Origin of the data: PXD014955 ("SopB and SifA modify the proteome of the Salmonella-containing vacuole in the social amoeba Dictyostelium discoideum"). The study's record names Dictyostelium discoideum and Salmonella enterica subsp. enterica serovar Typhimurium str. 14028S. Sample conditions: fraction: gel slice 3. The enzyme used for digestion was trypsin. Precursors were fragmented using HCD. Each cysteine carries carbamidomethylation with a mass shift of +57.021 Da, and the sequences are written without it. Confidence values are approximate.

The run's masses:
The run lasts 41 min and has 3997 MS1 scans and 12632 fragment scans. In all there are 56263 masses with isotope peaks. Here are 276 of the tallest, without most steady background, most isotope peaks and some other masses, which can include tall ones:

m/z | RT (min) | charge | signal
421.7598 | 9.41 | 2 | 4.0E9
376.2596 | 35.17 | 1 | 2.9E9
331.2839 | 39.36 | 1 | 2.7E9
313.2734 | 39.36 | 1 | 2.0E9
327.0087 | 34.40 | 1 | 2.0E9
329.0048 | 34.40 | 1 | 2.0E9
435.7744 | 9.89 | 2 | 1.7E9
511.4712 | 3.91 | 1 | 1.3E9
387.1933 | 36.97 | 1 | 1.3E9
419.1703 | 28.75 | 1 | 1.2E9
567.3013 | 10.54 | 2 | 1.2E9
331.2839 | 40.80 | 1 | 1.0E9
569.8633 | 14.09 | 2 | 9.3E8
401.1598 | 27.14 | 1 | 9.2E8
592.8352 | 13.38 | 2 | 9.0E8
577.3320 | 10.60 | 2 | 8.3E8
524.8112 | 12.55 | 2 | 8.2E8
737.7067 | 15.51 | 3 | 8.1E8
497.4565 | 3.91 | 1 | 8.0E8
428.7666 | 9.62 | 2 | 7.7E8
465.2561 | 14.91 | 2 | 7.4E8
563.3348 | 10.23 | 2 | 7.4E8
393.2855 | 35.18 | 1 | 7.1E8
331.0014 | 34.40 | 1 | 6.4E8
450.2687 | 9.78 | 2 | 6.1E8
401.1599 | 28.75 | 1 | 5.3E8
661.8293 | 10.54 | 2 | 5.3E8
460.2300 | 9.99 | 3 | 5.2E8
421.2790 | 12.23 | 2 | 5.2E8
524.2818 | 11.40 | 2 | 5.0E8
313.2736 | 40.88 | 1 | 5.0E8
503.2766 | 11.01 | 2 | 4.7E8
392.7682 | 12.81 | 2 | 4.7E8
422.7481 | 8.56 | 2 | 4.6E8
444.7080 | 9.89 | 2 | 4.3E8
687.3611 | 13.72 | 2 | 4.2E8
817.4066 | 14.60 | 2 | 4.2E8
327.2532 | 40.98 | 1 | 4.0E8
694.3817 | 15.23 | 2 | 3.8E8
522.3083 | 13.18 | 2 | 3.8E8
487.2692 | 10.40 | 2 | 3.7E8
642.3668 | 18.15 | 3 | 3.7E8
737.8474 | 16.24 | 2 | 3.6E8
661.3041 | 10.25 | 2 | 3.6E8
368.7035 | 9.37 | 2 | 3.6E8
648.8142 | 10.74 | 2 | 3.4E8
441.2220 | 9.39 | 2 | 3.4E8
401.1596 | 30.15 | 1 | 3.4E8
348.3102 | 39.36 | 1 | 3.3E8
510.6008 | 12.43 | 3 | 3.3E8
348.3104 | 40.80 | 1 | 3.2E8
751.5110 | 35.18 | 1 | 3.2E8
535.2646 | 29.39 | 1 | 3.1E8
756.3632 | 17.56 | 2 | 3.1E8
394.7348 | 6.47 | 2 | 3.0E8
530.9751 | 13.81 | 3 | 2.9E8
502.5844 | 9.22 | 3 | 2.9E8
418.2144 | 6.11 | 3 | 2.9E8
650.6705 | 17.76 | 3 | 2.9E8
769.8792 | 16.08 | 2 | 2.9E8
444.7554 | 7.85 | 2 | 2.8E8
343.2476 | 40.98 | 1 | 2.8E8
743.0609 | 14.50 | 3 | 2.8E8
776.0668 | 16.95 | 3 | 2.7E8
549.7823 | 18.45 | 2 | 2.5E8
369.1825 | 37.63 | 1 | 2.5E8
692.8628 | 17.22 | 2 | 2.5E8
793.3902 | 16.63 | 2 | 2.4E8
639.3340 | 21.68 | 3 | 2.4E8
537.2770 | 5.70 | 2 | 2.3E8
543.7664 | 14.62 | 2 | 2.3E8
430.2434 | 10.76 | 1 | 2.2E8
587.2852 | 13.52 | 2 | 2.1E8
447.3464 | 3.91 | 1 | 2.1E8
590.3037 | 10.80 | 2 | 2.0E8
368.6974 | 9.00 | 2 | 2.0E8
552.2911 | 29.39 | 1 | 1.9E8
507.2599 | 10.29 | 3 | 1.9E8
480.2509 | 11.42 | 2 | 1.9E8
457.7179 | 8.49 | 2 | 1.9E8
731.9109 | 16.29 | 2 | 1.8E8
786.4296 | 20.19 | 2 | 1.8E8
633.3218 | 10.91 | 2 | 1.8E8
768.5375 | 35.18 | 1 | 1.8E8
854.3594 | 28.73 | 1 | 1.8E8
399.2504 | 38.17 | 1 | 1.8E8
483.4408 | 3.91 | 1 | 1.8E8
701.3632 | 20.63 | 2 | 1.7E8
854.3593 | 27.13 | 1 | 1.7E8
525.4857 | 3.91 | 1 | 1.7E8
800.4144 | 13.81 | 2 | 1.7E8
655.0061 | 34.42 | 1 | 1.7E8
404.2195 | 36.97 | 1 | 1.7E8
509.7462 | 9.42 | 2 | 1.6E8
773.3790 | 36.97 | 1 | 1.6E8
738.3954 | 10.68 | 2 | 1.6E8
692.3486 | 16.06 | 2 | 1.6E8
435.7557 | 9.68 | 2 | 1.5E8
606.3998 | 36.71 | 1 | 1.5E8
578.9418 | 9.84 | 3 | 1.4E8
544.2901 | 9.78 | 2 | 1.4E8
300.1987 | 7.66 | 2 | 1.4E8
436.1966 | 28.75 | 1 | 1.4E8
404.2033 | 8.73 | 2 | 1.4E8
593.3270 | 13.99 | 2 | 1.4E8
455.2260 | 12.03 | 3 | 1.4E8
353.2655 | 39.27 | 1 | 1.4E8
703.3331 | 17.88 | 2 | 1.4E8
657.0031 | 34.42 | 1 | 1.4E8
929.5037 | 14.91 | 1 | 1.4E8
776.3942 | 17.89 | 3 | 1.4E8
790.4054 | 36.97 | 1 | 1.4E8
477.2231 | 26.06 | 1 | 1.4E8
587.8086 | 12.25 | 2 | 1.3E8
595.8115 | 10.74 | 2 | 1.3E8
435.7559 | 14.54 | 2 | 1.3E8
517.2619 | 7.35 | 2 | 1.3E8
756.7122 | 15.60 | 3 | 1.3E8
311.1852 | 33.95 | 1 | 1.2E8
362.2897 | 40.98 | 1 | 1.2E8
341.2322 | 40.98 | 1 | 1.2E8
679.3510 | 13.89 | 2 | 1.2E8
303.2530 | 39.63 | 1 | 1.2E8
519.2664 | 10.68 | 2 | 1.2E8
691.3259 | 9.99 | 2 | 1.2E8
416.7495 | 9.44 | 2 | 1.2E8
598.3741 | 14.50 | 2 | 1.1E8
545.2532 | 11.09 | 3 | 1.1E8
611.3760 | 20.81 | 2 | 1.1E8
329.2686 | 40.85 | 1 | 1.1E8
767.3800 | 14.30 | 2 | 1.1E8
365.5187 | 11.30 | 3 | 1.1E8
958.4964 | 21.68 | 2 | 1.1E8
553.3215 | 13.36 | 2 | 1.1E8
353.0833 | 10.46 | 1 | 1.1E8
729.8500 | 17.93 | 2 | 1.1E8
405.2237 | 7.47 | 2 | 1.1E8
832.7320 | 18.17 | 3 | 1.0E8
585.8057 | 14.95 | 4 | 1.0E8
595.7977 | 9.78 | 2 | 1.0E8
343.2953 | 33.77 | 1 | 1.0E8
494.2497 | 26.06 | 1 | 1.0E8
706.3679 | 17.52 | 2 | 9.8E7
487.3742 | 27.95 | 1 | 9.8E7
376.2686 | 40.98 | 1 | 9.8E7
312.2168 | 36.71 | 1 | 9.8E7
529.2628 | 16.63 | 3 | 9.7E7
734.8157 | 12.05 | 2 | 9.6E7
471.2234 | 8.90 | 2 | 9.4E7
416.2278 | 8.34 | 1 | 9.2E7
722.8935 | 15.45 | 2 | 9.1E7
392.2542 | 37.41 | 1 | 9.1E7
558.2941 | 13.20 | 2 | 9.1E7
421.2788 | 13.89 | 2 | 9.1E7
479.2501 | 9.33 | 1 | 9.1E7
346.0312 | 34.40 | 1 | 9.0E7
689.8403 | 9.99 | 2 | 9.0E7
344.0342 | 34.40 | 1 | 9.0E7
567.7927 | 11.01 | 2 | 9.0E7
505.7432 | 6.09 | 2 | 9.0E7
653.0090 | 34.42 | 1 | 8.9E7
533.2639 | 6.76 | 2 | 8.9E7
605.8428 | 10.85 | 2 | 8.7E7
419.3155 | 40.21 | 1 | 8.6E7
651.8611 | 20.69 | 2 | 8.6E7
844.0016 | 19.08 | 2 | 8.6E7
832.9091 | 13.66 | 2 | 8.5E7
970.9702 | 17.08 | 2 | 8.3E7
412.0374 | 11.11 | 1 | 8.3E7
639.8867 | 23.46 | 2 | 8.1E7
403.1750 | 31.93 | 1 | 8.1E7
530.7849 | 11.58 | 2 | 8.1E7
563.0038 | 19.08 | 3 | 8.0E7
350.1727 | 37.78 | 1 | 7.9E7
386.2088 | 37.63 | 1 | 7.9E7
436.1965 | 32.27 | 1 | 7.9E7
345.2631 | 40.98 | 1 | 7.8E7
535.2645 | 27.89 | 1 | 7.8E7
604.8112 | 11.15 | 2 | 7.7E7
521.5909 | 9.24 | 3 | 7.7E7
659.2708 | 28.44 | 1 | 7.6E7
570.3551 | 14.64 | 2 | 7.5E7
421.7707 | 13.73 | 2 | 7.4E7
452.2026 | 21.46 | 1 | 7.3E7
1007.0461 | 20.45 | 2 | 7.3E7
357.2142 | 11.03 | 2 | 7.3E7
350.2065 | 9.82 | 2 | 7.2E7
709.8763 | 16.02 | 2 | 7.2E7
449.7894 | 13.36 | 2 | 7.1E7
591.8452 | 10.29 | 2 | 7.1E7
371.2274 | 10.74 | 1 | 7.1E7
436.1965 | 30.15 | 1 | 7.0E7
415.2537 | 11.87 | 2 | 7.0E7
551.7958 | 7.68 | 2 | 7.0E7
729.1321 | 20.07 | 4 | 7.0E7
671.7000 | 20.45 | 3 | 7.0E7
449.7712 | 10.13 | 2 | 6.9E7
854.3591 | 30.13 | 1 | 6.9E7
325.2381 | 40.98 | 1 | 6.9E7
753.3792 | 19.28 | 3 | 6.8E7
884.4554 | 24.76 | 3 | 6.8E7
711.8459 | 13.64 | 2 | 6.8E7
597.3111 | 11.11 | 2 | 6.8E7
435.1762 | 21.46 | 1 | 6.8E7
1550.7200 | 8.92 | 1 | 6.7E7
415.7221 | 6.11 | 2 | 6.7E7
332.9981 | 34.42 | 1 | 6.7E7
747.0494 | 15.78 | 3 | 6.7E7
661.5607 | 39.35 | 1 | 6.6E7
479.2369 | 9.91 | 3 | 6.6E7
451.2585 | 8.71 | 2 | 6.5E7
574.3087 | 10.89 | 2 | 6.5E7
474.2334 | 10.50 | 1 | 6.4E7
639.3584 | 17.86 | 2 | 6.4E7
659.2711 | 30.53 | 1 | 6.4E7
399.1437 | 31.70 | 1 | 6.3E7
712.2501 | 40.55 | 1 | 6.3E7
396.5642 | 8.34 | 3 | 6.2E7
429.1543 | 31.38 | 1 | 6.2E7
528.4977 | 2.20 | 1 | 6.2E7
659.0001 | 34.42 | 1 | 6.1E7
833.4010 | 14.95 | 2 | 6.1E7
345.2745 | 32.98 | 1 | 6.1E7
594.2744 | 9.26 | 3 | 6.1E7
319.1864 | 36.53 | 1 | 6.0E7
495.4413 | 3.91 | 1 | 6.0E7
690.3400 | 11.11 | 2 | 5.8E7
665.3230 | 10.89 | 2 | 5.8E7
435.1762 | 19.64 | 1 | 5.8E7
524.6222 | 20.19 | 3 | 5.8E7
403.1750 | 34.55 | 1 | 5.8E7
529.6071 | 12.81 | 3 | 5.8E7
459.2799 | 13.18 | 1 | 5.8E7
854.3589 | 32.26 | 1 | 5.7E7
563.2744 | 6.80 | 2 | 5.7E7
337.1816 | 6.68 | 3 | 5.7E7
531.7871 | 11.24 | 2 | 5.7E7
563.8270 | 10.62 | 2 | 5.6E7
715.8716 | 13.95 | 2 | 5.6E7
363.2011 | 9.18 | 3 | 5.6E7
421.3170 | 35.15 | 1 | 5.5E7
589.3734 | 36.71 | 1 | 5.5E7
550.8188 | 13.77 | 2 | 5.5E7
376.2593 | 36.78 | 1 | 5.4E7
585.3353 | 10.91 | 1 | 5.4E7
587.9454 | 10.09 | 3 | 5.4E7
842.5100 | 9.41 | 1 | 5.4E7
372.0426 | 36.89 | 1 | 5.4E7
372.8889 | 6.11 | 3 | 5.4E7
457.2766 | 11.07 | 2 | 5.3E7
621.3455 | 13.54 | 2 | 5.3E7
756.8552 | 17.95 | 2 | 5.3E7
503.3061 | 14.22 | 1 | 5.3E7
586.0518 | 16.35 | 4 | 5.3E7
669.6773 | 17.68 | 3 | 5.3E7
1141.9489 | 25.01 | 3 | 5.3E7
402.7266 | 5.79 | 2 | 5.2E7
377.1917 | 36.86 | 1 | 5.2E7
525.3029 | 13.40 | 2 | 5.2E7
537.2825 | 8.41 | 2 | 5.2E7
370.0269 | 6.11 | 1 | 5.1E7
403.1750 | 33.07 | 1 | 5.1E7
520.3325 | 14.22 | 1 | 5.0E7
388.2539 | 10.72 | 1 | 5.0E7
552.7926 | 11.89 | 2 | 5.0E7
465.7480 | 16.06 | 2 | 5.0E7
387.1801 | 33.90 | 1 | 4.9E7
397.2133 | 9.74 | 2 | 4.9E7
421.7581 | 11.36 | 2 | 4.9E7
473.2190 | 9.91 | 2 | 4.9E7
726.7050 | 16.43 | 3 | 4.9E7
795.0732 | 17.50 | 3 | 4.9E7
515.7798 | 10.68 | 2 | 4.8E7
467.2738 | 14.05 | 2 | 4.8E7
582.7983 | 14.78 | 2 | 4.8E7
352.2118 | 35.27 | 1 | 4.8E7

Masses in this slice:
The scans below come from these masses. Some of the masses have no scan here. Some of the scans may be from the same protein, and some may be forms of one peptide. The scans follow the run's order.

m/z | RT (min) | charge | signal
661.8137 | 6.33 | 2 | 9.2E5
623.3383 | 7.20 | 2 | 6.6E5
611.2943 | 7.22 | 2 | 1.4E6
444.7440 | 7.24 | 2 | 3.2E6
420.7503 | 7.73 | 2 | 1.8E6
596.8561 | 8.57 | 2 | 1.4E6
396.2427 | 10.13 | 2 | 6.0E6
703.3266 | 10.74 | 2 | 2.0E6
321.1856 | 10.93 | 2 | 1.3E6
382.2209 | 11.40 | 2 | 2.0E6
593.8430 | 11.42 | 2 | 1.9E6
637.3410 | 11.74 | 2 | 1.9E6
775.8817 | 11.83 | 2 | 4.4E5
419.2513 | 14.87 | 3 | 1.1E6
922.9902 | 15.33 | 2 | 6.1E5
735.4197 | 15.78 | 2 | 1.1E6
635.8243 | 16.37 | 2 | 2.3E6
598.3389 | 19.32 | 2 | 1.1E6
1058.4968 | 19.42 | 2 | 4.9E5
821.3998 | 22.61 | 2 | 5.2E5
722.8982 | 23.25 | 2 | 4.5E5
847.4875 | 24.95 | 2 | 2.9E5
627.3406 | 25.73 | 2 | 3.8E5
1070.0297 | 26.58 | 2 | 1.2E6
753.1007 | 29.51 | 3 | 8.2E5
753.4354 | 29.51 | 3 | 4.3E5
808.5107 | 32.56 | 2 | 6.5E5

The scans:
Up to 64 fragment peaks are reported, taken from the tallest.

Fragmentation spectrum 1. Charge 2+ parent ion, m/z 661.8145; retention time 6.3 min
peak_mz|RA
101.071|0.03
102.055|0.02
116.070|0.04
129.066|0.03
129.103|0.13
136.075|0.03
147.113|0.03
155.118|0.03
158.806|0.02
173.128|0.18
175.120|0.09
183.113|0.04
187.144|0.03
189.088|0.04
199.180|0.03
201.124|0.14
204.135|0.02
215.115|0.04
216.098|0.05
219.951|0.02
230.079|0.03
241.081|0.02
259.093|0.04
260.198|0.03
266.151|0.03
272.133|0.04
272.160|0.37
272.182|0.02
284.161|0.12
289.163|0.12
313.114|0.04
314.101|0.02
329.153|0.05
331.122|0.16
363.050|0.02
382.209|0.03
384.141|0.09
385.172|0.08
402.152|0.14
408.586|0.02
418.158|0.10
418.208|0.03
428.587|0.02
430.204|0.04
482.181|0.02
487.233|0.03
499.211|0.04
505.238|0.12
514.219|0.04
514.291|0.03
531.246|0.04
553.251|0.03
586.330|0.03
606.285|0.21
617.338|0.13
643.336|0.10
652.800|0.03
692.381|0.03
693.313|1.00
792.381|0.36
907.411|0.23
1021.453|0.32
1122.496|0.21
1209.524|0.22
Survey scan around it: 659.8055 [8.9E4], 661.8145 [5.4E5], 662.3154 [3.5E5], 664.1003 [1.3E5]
Putative IDs:
#1 ISTNDVSTSENR: 99%
Fragment ions:
  175.120 y1
  289.163 y2
  418.208 y3
  505.238 y4
  606.285 y5
  693.313 y6
  792.381 y7
  907.411 y8
  1021.453 y9
  1122.496 y10
  1209.524 y11
  201.124 b2
  531.246 b5
  272.133 y2-NH3
  487.233 y4-H2O
  553.251 y10-NH3++
  183.113 b2-H2O
  284.161 b3-H2O
  514.219 b5-NH3
  173.128 a2
  652.800 p-H2O++
  189.088 int ST
  216.098 int TN
  230.079 int ND
  418.158 int STND
  102.055 immonium E

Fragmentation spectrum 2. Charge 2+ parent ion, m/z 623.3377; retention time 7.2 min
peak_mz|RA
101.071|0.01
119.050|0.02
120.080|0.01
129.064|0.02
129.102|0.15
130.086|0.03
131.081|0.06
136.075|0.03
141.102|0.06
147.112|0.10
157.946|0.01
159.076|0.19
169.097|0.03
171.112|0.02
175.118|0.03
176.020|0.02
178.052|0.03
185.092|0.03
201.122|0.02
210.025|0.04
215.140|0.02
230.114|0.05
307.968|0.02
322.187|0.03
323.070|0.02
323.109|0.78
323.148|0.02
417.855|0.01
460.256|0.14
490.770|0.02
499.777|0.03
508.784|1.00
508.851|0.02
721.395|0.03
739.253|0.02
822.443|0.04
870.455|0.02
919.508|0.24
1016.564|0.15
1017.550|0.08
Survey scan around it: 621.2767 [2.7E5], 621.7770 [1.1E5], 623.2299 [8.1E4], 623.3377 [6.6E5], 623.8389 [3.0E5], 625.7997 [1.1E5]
Putative IDs:
#1 SAAPPTTATTSLK: 99%
Fragment ions:
  147.112 y1
  822.443 y8
  919.508 y9
  460.256 y9++
  1016.564 y10
  508.784 y10++
  159.076 b2
  230.114 b3
  129.102 y1-H2O
  130.086 y1-NH3
  499.777 y10-H2O++
  131.081 a2
  141.102 int AP-CO
  169.097 int AP
  201.122 int SL

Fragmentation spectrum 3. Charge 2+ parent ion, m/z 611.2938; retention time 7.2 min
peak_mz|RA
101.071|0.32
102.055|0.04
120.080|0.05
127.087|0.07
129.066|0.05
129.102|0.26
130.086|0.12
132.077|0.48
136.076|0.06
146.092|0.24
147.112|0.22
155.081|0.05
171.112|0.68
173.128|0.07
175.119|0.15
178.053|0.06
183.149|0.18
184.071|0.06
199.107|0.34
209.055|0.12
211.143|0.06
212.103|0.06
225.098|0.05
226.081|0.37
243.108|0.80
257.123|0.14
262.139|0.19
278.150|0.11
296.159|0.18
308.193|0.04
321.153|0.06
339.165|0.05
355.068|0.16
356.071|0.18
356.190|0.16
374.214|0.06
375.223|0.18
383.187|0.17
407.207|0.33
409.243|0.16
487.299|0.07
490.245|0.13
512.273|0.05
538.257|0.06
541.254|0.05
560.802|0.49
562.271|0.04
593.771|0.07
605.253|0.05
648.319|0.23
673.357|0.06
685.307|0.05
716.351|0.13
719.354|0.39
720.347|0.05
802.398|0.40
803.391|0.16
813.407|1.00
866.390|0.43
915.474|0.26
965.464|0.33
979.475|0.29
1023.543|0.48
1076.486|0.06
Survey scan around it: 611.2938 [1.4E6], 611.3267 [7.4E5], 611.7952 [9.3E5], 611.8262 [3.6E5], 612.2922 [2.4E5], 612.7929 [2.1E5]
Putative IDs:
#1 NQIM[+15.9949]ASADIDK: 99%
Fragment ions:
  147.112 y1
  262.139 y2
  375.223 y3
  490.245 y4
  648.319 y6
  719.354 y7
  866.390 y8
  979.475 y9
  243.108 b2
  356.190 b3
  129.102 y1-H2O
  130.086 y1-NH3
  915.474 y9-CH4SO
  225.098 b2-H2O
  226.081 b2-NH3
  339.165 b3-NH3
  101.071 immonium Q

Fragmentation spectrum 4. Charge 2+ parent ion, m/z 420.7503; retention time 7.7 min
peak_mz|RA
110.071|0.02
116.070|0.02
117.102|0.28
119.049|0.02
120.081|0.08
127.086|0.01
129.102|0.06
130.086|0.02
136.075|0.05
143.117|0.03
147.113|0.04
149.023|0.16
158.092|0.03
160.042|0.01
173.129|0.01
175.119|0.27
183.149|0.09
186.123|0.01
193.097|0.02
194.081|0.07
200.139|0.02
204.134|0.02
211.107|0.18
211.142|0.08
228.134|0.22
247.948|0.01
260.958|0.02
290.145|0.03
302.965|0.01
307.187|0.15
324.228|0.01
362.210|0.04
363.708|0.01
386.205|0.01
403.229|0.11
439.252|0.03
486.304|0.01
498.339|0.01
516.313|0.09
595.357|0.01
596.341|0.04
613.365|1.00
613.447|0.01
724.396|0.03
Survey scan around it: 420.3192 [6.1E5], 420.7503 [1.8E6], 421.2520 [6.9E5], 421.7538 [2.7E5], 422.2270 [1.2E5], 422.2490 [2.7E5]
Putative IDs:
#1 VQPLIDR: 95%
Fragment ions:
  175.119 y1
  290.145 y2
  403.229 y3
  516.313 y4
  613.365 y5
  307.187 y5++
  228.134 b2
  158.092 y1-NH3
  386.205 y3-NH3
  595.357 y5-H2O
  596.341 y5-NH3
  724.396 y6-NH3
  362.210 y6-H2O++
  211.107 b2-NH3
  200.139 a2
  183.149 int PL-CO
  211.142 int PL
  324.228 int PLI
  439.252 int PLID

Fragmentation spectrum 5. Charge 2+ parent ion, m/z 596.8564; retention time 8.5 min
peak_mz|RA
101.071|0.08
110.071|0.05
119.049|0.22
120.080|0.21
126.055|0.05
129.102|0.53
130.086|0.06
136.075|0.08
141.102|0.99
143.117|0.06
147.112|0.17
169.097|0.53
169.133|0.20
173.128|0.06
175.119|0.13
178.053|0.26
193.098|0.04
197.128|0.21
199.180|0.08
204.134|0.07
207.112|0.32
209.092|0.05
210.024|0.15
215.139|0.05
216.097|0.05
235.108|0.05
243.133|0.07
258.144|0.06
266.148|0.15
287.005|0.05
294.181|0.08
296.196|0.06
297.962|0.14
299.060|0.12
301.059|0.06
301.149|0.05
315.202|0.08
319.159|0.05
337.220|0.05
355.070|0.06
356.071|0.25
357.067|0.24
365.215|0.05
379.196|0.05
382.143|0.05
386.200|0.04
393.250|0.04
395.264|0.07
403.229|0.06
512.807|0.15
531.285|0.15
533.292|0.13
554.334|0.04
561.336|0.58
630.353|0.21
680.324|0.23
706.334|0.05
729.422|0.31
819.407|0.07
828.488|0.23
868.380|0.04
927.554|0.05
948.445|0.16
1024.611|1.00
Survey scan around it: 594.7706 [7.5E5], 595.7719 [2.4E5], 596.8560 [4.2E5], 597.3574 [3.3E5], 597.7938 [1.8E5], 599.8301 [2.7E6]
Putative IDs:
#1 APPVVVVQQQK: 99%
Fragment ions:
  147.112 y1
  403.229 y3
  531.285 y4
  630.353 y5
  729.422 y6
  828.488 y7
  927.554 y8
  1024.611 y9
  512.807 y9++
  561.336 y10++
  169.097 b2
  266.148 b3
  365.215 b4
  129.102 y1-H2O
  130.086 y1-NH3
  258.144 y2-NH3
  386.200 y3-NH3
  141.102 a2
  337.220 a4
  169.133 int PV-CO
  197.128 int PV
  294.181 int PPV
  296.196 int PVV
  393.250 int PPVV
  395.264 int PVVV
  101.071 immonium Q

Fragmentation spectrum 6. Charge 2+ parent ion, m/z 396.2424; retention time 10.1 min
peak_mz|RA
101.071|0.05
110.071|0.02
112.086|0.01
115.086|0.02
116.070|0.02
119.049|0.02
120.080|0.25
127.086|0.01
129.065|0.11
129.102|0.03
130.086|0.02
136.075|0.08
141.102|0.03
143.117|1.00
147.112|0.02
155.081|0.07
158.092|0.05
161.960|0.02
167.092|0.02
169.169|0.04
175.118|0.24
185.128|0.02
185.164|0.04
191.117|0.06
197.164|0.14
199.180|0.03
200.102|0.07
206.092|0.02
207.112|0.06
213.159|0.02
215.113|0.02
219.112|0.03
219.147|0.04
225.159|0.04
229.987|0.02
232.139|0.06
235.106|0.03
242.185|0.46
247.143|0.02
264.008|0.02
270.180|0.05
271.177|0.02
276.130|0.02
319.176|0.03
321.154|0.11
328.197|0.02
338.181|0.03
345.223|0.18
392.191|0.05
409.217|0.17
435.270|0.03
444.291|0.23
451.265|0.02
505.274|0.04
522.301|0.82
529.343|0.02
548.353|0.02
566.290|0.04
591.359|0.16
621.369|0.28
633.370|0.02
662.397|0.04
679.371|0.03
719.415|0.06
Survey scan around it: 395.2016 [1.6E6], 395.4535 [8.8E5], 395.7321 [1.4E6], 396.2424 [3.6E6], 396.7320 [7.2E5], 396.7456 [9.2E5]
Putative IDs: no confident match

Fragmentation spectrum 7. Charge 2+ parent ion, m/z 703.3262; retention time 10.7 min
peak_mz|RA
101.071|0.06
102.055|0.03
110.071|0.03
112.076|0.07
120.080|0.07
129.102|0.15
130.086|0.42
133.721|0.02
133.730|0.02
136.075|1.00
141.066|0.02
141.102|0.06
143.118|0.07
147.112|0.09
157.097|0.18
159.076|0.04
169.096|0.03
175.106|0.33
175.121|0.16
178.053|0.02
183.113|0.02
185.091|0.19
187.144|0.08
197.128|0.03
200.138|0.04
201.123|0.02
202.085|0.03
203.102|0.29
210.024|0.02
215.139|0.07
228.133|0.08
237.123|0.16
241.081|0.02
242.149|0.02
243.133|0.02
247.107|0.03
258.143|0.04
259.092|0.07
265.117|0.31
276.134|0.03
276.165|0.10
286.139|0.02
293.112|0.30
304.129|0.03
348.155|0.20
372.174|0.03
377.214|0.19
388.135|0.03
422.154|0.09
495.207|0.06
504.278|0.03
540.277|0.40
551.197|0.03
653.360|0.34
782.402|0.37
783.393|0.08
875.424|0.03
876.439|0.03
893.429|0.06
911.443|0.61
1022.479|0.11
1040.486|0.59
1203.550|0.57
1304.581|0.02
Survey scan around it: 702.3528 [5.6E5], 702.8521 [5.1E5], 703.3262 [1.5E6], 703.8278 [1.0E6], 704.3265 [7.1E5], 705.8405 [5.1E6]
Putative IDs:
#1 TTYEEEIYTTR: 99%
Fragment ions:
  175.121 y1
  276.165 y2
  377.214 y3
  540.277 y4
  653.360 y5
  782.402 y6
  911.443 y7
  1040.486 y8
  1203.550 y9
  203.102 b2
  495.207 b4
  893.429 y7-H2O
  1022.479 y8-H2O
  185.091 b2-H2O
  348.155 b3-H2O
  175.106 a2
  215.139 int EI-CO
  237.123 int TY-CO
  241.081 int EE-H2O
  243.133 int EI
  247.107 int TY-H2O
  259.092 int EE
  265.117 int TY
  293.112 int YE
  372.174 int EEI
  388.135 int EEE
  422.154 int YEE
  551.197 int YEEE
  102.055 immonium E
  136.075 immonium Y

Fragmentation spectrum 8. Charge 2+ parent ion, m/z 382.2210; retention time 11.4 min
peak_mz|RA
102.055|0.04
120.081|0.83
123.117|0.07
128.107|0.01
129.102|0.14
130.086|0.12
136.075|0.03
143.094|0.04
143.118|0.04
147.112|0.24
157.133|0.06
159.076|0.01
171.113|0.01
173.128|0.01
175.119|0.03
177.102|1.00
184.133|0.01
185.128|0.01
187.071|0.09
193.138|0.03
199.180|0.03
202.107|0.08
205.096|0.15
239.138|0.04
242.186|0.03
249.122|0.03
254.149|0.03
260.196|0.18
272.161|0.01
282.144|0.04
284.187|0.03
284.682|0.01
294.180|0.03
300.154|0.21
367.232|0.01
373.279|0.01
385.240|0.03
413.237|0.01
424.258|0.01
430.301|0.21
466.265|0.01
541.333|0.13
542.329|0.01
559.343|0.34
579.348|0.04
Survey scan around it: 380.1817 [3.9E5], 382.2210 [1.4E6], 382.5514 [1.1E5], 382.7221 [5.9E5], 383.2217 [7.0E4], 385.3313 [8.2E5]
Putative IDs:
#1 GFEGLIK: 98%
Fragment ions:
  147.112 y1
  260.196 y2
  373.279 y3
  430.301 y4
  559.343 y5
  205.096 b2
  129.102 y1-H2O
  130.086 y1-NH3
  242.186 y2-H2O
  541.333 y5-H2O
  177.102 a2
  143.118 int GL-CO
  159.076 int EG-CO
  171.113 int GL
  187.071 int EG
  282.144 int EGL-H2O
  300.154 int EGL
  413.237 int EGLI
  102.055 immonium E
  120.081 immonium F

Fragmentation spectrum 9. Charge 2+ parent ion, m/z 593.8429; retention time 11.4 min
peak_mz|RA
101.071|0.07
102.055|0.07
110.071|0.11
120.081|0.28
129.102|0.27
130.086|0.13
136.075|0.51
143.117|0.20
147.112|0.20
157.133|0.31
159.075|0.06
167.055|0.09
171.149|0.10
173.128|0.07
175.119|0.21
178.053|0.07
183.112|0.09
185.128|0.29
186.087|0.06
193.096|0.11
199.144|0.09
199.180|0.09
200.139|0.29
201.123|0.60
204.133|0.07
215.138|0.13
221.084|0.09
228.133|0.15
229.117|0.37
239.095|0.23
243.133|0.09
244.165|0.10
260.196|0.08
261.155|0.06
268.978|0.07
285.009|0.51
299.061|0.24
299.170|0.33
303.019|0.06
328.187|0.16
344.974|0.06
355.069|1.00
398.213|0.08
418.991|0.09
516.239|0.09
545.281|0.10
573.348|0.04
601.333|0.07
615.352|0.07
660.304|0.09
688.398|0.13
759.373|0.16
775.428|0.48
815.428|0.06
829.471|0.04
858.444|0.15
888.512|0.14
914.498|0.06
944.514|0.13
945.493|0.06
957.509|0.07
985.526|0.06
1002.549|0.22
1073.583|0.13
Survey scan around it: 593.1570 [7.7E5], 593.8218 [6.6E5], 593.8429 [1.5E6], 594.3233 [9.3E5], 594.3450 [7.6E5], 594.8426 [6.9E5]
Putative IDs:
#1 LANLSNSNLLK: 99%
Fragment ions:
  147.112 y1
  260.196 y2
  688.398 y6
  775.428 y7
  888.512 y8
  1002.549 y9
  1073.583 y10
  185.128 b2
  299.170 b3
  129.102 y1-H2O
  130.086 y1-NH3
  985.526 y9-NH3
  157.133 a2

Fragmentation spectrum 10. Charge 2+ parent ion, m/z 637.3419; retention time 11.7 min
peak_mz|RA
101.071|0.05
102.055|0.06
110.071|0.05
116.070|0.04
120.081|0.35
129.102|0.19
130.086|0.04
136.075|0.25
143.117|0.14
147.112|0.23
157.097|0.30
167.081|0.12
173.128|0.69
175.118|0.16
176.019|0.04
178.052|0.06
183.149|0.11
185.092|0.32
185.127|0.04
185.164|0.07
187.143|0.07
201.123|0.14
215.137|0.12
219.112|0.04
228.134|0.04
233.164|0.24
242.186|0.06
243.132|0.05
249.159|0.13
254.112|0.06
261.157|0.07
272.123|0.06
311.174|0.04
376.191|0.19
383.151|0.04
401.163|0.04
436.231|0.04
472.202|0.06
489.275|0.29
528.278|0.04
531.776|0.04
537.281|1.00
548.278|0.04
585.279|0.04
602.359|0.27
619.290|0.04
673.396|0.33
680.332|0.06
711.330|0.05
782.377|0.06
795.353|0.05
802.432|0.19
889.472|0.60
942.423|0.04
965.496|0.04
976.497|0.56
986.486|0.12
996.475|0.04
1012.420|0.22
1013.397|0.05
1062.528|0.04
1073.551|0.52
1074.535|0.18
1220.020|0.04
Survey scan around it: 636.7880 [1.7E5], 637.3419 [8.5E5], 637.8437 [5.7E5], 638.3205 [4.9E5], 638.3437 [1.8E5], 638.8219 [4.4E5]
Putative IDs:
#1 SLPSSEALLNSR: 99%
Fragment ions:
  175.118 y1
  376.191 y3
  489.275 y4
  602.359 y5
  673.396 y6
  802.432 y7
  889.472 y8
  976.497 y9
  1073.551 y10
  537.281 y10++
  201.123 b2
  436.231 y8-H2O++
  528.278 y10-H2O++
  173.128 a2
  157.097 int PS-CO
  167.081 int PS-H2O
  185.092 int PS
  185.127 int AL
  228.134 int LN
  254.112 int PSS-H2O
  272.123 int PSS
  401.163 int PSSE
  472.202 int PSSEA
  102.055 immonium E

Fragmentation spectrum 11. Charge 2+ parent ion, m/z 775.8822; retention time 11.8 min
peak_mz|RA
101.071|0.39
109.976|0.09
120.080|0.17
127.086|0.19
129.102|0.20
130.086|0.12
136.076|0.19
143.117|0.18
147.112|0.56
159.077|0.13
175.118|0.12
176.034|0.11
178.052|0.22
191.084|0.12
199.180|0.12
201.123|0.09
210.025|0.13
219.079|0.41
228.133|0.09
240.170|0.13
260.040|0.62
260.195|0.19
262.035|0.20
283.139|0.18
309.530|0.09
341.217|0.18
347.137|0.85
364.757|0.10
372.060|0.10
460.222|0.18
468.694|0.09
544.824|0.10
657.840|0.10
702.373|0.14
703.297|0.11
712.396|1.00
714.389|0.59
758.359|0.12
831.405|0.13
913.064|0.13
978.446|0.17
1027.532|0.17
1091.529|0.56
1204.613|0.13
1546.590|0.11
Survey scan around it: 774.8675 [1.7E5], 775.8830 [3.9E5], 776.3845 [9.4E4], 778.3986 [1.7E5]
Putative IDs:
#1 M[+15.9949]AQILM[+15.9949]EANQLEK: 98%
Fragment ions:
  147.112 y1
  702.373 y6
  831.405 y7
  978.446 y8
  1091.529 y9
  1204.613 y10
  219.079 b2
  347.137 b3
  460.222 b4
  129.102 y1-H2O
  130.086 y1-NH3
  1027.532 y9-CH4SO
  657.840 y11-H2O++
  283.139 b3-CH4SO
  191.084 a2
  101.071 immonium Q

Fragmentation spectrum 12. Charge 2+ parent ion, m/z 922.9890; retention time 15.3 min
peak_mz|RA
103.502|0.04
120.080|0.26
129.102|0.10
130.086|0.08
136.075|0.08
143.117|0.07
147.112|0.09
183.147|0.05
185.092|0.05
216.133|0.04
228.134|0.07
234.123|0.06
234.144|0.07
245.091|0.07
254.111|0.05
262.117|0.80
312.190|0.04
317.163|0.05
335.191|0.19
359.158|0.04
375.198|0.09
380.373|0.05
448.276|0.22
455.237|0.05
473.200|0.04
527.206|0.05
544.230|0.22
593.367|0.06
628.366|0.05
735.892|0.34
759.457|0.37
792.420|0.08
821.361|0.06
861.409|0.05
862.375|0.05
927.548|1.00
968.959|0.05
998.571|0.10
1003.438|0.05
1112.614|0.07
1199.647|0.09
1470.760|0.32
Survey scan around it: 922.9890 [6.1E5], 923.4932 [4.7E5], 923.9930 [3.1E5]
Putative IDs:
#1 FNLPSSSNAPAPTIITSK: 99%
Fragment ions:
  147.112 y1
  234.144 y2
  335.191 y3
  448.276 y4
  759.457 y7
  927.548 y9
  998.571 y10
  1112.614 y11
  1199.647 y12
  1470.760 y15
  735.892 y15++
  262.117 b2
  375.198 b3
  129.102 y1-H2O
  130.086 y1-NH3
  216.133 y2-H2O
  245.091 b2-NH3
  234.123 a2
  185.092 int PS
  228.134 int NL
  312.190 int PTI
  473.200 int PSSSN
  544.230 int PSSSNA
  593.367 int PAPTII
  120.080 immonium F

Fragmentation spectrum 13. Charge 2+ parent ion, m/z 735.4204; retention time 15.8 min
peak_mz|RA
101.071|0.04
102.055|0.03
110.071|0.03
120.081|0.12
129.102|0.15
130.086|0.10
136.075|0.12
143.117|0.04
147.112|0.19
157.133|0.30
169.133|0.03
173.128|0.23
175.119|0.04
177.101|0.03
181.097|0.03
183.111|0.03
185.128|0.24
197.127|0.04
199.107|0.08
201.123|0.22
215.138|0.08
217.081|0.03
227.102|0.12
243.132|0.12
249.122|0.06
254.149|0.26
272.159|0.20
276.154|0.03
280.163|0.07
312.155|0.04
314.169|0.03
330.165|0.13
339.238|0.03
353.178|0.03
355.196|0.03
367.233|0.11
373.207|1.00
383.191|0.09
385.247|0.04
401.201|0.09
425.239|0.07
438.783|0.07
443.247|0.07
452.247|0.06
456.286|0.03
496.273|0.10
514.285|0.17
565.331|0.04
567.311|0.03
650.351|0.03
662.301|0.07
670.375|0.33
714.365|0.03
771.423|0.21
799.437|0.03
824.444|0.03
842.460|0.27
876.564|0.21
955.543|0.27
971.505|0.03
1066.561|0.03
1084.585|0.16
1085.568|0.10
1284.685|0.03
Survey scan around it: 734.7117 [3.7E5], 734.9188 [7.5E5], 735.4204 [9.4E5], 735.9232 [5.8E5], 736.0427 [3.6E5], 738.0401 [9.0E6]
Putative IDs:
#1 ALSLELATPTVPEK isolated at M+1: 99%
Fragment ions:
  147.112 y1
  276.154 y2
  373.207 y3
  670.375 y6
  771.423 y7
  842.460 y8
  955.543 y9
  1084.585 y10
  185.128 b2
  272.159 b3
  385.247 b4
  514.285 b5
  129.102 y1-H2O
  130.086 y1-NH3
  355.196 y3-H2O
  824.444 y8-H2O
  254.149 b3-H2O
  367.233 b4-H2O
  496.273 b5-H2O
  157.133 a2
  169.133 int VP-CO
  173.128 int LS-CO
  181.097 int TP-H2O
  183.111 int LS-H2O
  197.127 int VP
  199.107 int TP
  201.123 int LS
  215.138 int LE-CO
  227.102 int PE
  243.132 int LE
  312.155 int SLE-H2O
  314.169 int ELA
  330.165 int SLE
  443.247 int LSLE
  102.055 immonium E

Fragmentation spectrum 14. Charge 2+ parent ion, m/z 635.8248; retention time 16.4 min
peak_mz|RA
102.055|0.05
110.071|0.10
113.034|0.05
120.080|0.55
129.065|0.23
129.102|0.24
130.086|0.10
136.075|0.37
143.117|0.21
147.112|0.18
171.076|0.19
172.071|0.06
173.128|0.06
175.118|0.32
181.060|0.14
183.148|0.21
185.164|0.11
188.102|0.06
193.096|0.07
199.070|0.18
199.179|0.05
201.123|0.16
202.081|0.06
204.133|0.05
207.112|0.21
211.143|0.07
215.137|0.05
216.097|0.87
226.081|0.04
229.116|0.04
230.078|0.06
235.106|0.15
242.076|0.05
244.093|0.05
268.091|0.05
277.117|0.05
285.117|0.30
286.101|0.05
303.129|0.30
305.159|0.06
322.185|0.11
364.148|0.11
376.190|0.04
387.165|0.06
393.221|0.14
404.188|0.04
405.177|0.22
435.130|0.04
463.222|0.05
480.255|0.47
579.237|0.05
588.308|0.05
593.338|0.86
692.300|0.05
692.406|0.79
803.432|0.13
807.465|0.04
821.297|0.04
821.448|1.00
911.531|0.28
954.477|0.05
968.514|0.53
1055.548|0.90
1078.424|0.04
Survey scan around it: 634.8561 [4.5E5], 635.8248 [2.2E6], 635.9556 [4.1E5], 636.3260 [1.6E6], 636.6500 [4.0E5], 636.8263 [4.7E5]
Putative IDs:
#1 TNSFEVISAFR: 99%
Fragment ions:
  175.118 y1
  322.185 y2
  393.221 y3
  480.255 y4
  593.338 y5
  692.406 y6
  821.448 y7
  968.514 y8
  1055.548 y9
  216.097 b2
  303.129 b3
  579.237 b5
  305.159 y2-NH3
  803.432 y7-H2O
  199.070 b2-NH3
  285.117 b3-H2O
  286.101 b3-NH3
  188.102 a2
  173.128 int IS-CO
  201.123 int IS
  202.081 int NS
  207.112 int SF-CO
  229.116 int EV
  235.106 int SF
  277.117 int FE
  364.148 int SFE
  102.055 immonium E
  120.080 immonium F

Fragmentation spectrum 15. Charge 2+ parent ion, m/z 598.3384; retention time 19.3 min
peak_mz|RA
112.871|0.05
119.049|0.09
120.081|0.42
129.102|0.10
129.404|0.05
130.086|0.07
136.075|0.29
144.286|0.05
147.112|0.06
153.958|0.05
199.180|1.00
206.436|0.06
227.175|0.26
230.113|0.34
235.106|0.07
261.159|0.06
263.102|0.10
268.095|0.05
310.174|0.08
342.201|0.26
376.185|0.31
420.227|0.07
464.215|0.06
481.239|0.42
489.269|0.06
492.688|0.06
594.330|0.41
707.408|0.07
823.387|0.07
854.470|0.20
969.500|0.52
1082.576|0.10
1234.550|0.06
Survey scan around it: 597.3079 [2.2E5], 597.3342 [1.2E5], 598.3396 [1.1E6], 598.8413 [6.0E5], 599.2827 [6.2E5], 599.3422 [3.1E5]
Putative IDs:
#1 ILDFILGNYK: 99%
Fragment ions:
  147.112 y1
  310.174 y2
  481.239 y4
  707.408 y6
  854.470 y7
  969.500 y8
  1082.576 y9
  227.175 b2
  342.201 b3
  489.269 b4
  129.102 y1-H2O
  130.086 y1-NH3
  464.215 y4-NH3
  199.180 a2
  235.106 int DF-CO
  261.159 int FI
  263.102 int DF
  376.185 int LDF
  120.081 immonium F
  136.075 immonium Y

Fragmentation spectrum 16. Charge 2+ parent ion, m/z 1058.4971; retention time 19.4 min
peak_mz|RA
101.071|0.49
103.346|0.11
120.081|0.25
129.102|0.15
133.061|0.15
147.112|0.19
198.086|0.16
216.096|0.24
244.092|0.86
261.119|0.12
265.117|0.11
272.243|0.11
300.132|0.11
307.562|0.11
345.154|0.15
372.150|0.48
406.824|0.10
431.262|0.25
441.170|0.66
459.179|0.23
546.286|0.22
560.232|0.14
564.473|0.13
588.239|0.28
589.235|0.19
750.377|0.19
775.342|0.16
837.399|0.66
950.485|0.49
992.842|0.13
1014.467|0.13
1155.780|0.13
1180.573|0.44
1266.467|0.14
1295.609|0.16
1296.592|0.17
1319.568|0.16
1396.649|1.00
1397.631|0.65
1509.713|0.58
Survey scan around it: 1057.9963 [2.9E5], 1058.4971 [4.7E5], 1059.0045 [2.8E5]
Putative IDs:
#1 DQQSFITDTELSGFDGNLK isolated at M+1: 99%
Fragment ions:
  147.112 y1
  431.262 y4
  546.286 y5
  750.377 y7
  837.399 y8
  950.485 y9
  1180.573 y11
  1295.609 y12
  1396.649 y13
  1509.713 y14
  244.092 b2
  372.150 b3
  459.179 b4
  129.102 y1-H2O
  441.170 b4-H2O
  588.239 b5-H2O
  216.096 a2
  101.071 immonium Q
  120.081 immonium F

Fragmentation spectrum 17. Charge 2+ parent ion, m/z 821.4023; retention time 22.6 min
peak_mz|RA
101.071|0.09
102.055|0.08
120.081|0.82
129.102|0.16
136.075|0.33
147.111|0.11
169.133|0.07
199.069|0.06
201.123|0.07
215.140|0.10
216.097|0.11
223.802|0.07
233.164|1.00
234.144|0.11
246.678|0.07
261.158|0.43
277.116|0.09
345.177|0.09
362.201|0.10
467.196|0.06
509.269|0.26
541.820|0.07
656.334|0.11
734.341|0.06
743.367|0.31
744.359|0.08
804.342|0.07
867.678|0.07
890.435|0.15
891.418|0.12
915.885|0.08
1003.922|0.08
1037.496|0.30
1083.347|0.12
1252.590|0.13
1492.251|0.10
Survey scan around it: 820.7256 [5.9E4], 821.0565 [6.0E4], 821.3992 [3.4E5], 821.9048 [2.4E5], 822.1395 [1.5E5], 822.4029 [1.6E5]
Putative IDs:
#1 IFESQFFSFFQSK: 99%
Fragment ions:
  147.111 y1
  234.144 y2
  362.201 y3
  509.269 y4
  656.334 y5
  743.367 y6
  890.435 y7
  1037.496 y8
  1252.590 y10
  261.158 b2
  129.102 y1-H2O
  345.177 y3-NH3
  734.341 b6-H2O
  233.164 a2
  216.097 int SQ
  277.116 int FE
  101.071 immonium Q
  102.055 immonium E
  120.081 immonium F

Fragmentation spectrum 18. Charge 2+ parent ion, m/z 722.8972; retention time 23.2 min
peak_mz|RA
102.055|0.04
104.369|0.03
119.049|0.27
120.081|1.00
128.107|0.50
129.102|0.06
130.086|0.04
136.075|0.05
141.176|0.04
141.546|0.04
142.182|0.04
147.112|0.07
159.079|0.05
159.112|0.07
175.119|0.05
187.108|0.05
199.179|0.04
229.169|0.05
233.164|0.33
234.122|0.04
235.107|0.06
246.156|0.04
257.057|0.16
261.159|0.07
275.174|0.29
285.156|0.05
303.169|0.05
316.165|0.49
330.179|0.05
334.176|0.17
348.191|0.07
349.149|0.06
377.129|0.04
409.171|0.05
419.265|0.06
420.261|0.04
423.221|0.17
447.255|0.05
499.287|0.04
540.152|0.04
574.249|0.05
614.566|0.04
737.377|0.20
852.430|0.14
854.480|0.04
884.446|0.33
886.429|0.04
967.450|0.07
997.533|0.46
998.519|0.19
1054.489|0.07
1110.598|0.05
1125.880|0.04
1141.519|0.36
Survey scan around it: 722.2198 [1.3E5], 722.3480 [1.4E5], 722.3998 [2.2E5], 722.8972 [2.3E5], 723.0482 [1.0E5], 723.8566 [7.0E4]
Putative IDs:
#1 VSFILFSNIFEK isolated at M+1: 99%
Fragment ions:
  147.112 y1
  423.221 y3
  737.377 y6
  884.446 y7
  997.533 y8
  1110.598 y9
  187.108 b2
  334.176 b3
  447.255 b4
  129.102 y1-H2O
  130.086 y1-NH3
  316.165 b3-H2O
  159.112 a2
  419.265 a4
  233.164 int FI-CO
  235.107 int SF
  261.159 int FI
  330.179 int SFI-H2O
  348.191 int SFI
  349.149 int FSN
  102.055 immonium E
  120.081 immonium F

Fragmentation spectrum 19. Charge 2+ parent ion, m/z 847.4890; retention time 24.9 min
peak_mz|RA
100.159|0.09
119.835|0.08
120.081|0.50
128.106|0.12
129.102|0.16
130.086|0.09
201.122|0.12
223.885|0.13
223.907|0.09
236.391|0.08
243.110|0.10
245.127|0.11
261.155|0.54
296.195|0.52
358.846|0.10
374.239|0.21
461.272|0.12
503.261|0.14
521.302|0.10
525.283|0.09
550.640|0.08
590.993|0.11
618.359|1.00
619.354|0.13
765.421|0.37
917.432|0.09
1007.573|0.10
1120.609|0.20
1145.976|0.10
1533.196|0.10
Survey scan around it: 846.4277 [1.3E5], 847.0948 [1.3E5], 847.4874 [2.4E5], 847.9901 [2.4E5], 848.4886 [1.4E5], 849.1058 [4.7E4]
Putative IDs:
#1 VTLFLNQIFPFINK: 99%
Fragment ions:
  261.155 y2
  374.239 y3
  521.302 y4
  618.359 y5
  765.421 y6
  1120.609 y9
  201.122 b2
  461.272 b4
  129.102 y1-H2O
  130.086 y1-NH3
  296.195 b3-H2O
  243.110 int NQ
  245.127 int FP
  503.261 int FLNQ
  120.081 immonium F

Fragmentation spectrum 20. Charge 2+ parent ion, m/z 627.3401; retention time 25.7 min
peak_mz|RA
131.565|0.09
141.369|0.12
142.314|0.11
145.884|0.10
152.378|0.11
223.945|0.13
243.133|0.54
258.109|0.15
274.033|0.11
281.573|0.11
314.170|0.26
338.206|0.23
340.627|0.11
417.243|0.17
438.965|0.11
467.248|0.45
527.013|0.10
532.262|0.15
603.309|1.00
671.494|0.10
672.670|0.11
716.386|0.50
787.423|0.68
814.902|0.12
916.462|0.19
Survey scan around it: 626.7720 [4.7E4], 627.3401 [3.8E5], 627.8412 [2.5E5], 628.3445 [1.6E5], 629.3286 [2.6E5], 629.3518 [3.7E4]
Putative IDs:
#1 [-17.0265]-QLLEAIADLER: 99%
Fragment ions:
  417.243 y3
  532.262 y4
  603.309 y5
  716.386 y6
  787.423 y7
  916.462 y8
  338.206 b3
  467.248 b4
  243.133 int LE
  314.170 int LEA

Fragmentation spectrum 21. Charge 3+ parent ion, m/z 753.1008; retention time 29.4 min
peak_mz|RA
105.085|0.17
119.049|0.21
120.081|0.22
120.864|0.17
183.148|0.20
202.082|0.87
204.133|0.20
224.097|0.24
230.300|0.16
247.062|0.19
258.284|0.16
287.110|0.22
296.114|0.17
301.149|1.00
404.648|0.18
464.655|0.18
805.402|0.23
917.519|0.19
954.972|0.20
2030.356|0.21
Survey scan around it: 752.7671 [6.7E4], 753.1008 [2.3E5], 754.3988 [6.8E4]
Putative IDs:
#1 SNVLPIFTPISGIIDTIATVGK isolated at M+1: 60%
Fragment ions:
  204.133 y2
  917.519 y9
  202.082 b2
  301.149 b3
  120.081 immonium F

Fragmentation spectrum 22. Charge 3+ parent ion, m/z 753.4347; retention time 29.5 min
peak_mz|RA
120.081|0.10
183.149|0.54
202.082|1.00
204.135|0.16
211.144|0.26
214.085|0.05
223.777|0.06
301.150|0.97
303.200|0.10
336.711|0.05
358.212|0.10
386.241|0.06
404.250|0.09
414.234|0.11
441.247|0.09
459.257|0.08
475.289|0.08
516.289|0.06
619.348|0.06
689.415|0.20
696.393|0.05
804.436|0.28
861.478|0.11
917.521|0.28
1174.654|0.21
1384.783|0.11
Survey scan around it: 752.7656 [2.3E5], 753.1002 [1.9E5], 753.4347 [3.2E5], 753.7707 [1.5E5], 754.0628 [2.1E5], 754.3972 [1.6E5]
Putative IDs:
#1 SNVLPIFTPISGIIDTIATVGK isolated at M+2: 99%
Fragment ions:
  204.135 y2
  303.200 y3
  404.250 y4
  475.289 y5
  689.415 y7
  804.436 y8
  917.521 y9
  1174.654 y12
  1384.783 y14
  202.082 b2
  301.150 b3
  414.234 b4
  386.241 y4-H2O
  183.149 int LP-CO
  211.144 int LP
  358.212 int PIF
  459.257 int PIFT
  120.081 immonium F

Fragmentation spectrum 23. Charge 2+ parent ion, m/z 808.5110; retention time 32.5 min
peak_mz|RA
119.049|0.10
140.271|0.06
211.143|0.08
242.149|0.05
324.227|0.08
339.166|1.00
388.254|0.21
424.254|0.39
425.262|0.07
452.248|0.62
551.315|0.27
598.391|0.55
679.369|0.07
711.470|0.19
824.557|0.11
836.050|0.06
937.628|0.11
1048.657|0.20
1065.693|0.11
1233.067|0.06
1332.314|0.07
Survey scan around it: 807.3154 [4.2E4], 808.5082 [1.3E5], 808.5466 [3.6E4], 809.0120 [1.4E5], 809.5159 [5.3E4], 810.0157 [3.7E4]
Putative IDs:
#1 [-17.0265]-QLNLVQILLPILQK: 99%
Fragment ions:
  388.254 y3
  598.391 y5
  711.470 y6
  824.557 y7
  937.628 y8
  1065.693 y9
  339.166 b3
  452.248 b4
  551.315 b5
  679.369 b6
  1048.657 y9-NH3
  424.254 a4
  211.143 int LP
  242.149 int QI
  324.227 int LLP

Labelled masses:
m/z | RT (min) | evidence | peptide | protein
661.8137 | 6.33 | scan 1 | ISTNDVSTSENR | PH domain-containing protein (Q55FY1)
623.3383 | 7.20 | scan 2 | SAAPPTTATTSLK | Uncharacterized protein (Q54H49)
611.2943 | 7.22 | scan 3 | NQIM[+15.9949]ASADIDK | PH domain-containing protein (Q55FY1)
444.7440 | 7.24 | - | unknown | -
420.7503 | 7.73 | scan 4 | VQPLIDR | PH domain-containing protein (Q55FY1)
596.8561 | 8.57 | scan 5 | APPVVVVQQQK | PH domain-containing protein (Q55FY1)
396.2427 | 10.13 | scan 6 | unknown | -
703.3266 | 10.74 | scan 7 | TTYEEEIYTTR | atxn2
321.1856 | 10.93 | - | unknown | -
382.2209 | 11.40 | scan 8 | GFEGLIK | PH domain-containing protein (Q55FY1)
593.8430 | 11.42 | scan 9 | LANLSNSNLLK | rnf160
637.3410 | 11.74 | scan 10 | SLPSSEALLNSR | PH domain-containing protein (Q55FY1)
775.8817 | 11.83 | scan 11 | M[+15.9949]AQILM[+15.9949]EANQLEK | PH domain-containing protein (Q55FY1)
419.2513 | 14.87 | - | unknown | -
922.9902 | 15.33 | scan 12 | FNLPSSSNAPAPTIITSK | PH domain-containing protein (Q55FY1)
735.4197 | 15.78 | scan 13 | ALSLELATPTVPEK isolated at M+1 | atxn2
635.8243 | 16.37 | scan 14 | TNSFEVISAFR | PH domain-containing protein (Q55FY1)
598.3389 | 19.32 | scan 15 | ILDFILGNYK | rnf160
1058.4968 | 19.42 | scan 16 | DQQSFITDTELSGFDGNLK isolated at M+1 | atxn2
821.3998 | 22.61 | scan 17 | IFESQFFSFFQSK | rnf160
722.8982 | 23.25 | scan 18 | VSFILFSNIFEK isolated at M+1 | rnf160
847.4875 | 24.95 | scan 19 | VTLFLNQIFPFINK | rnf160
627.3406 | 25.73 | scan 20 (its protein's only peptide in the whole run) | [-17.0265]-QLLEAIADLER | Actin binding protein (Q54TU2) (rests on one peptide)
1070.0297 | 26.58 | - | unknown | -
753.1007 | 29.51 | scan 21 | SNVLPIFTPISGIIDTIATVGK isolated at M+1 (uncertain) | PH domain-containing protein (Q55FY1), if the peptide is right
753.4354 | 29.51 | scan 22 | SNVLPIFTPISGIIDTIATVGK isolated at M+2 | PH domain-containing protein (Q55FY1)
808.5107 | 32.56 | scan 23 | [-17.0265]-QLNLVQILLPILQK | rnf160

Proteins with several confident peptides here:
- Scans 1, 3, 4, 5, 8, 10, 11, 12, 14 and 22: 10 peptides of PH domain-containing protein (DDB_G0268384, Q55FY1). These scans cover residues 56-77, 311-337, 413-423, 666-676, 716-727, 735-745, 836-847 and 852-869 of its 961 residues. Scan 21 may belong here too.
- Scans 7, 13 and 16: 3 peptides of Ataxin-2 homolog (atxn2, Q55DE7). These scans cover residues 178-196, 242-252 and 571-584 of its 1103 residues.
- Scans 9, 15, 17, 18, 19 and 23: 6 peptides of E3 ubiquitin-protein ligase listerin (rnf160, Q555H8). These scans cover residues 270-282, 507-517, 625-634, 1187-1200, 1528-1539 and 1601-1614 of its 1864 residues.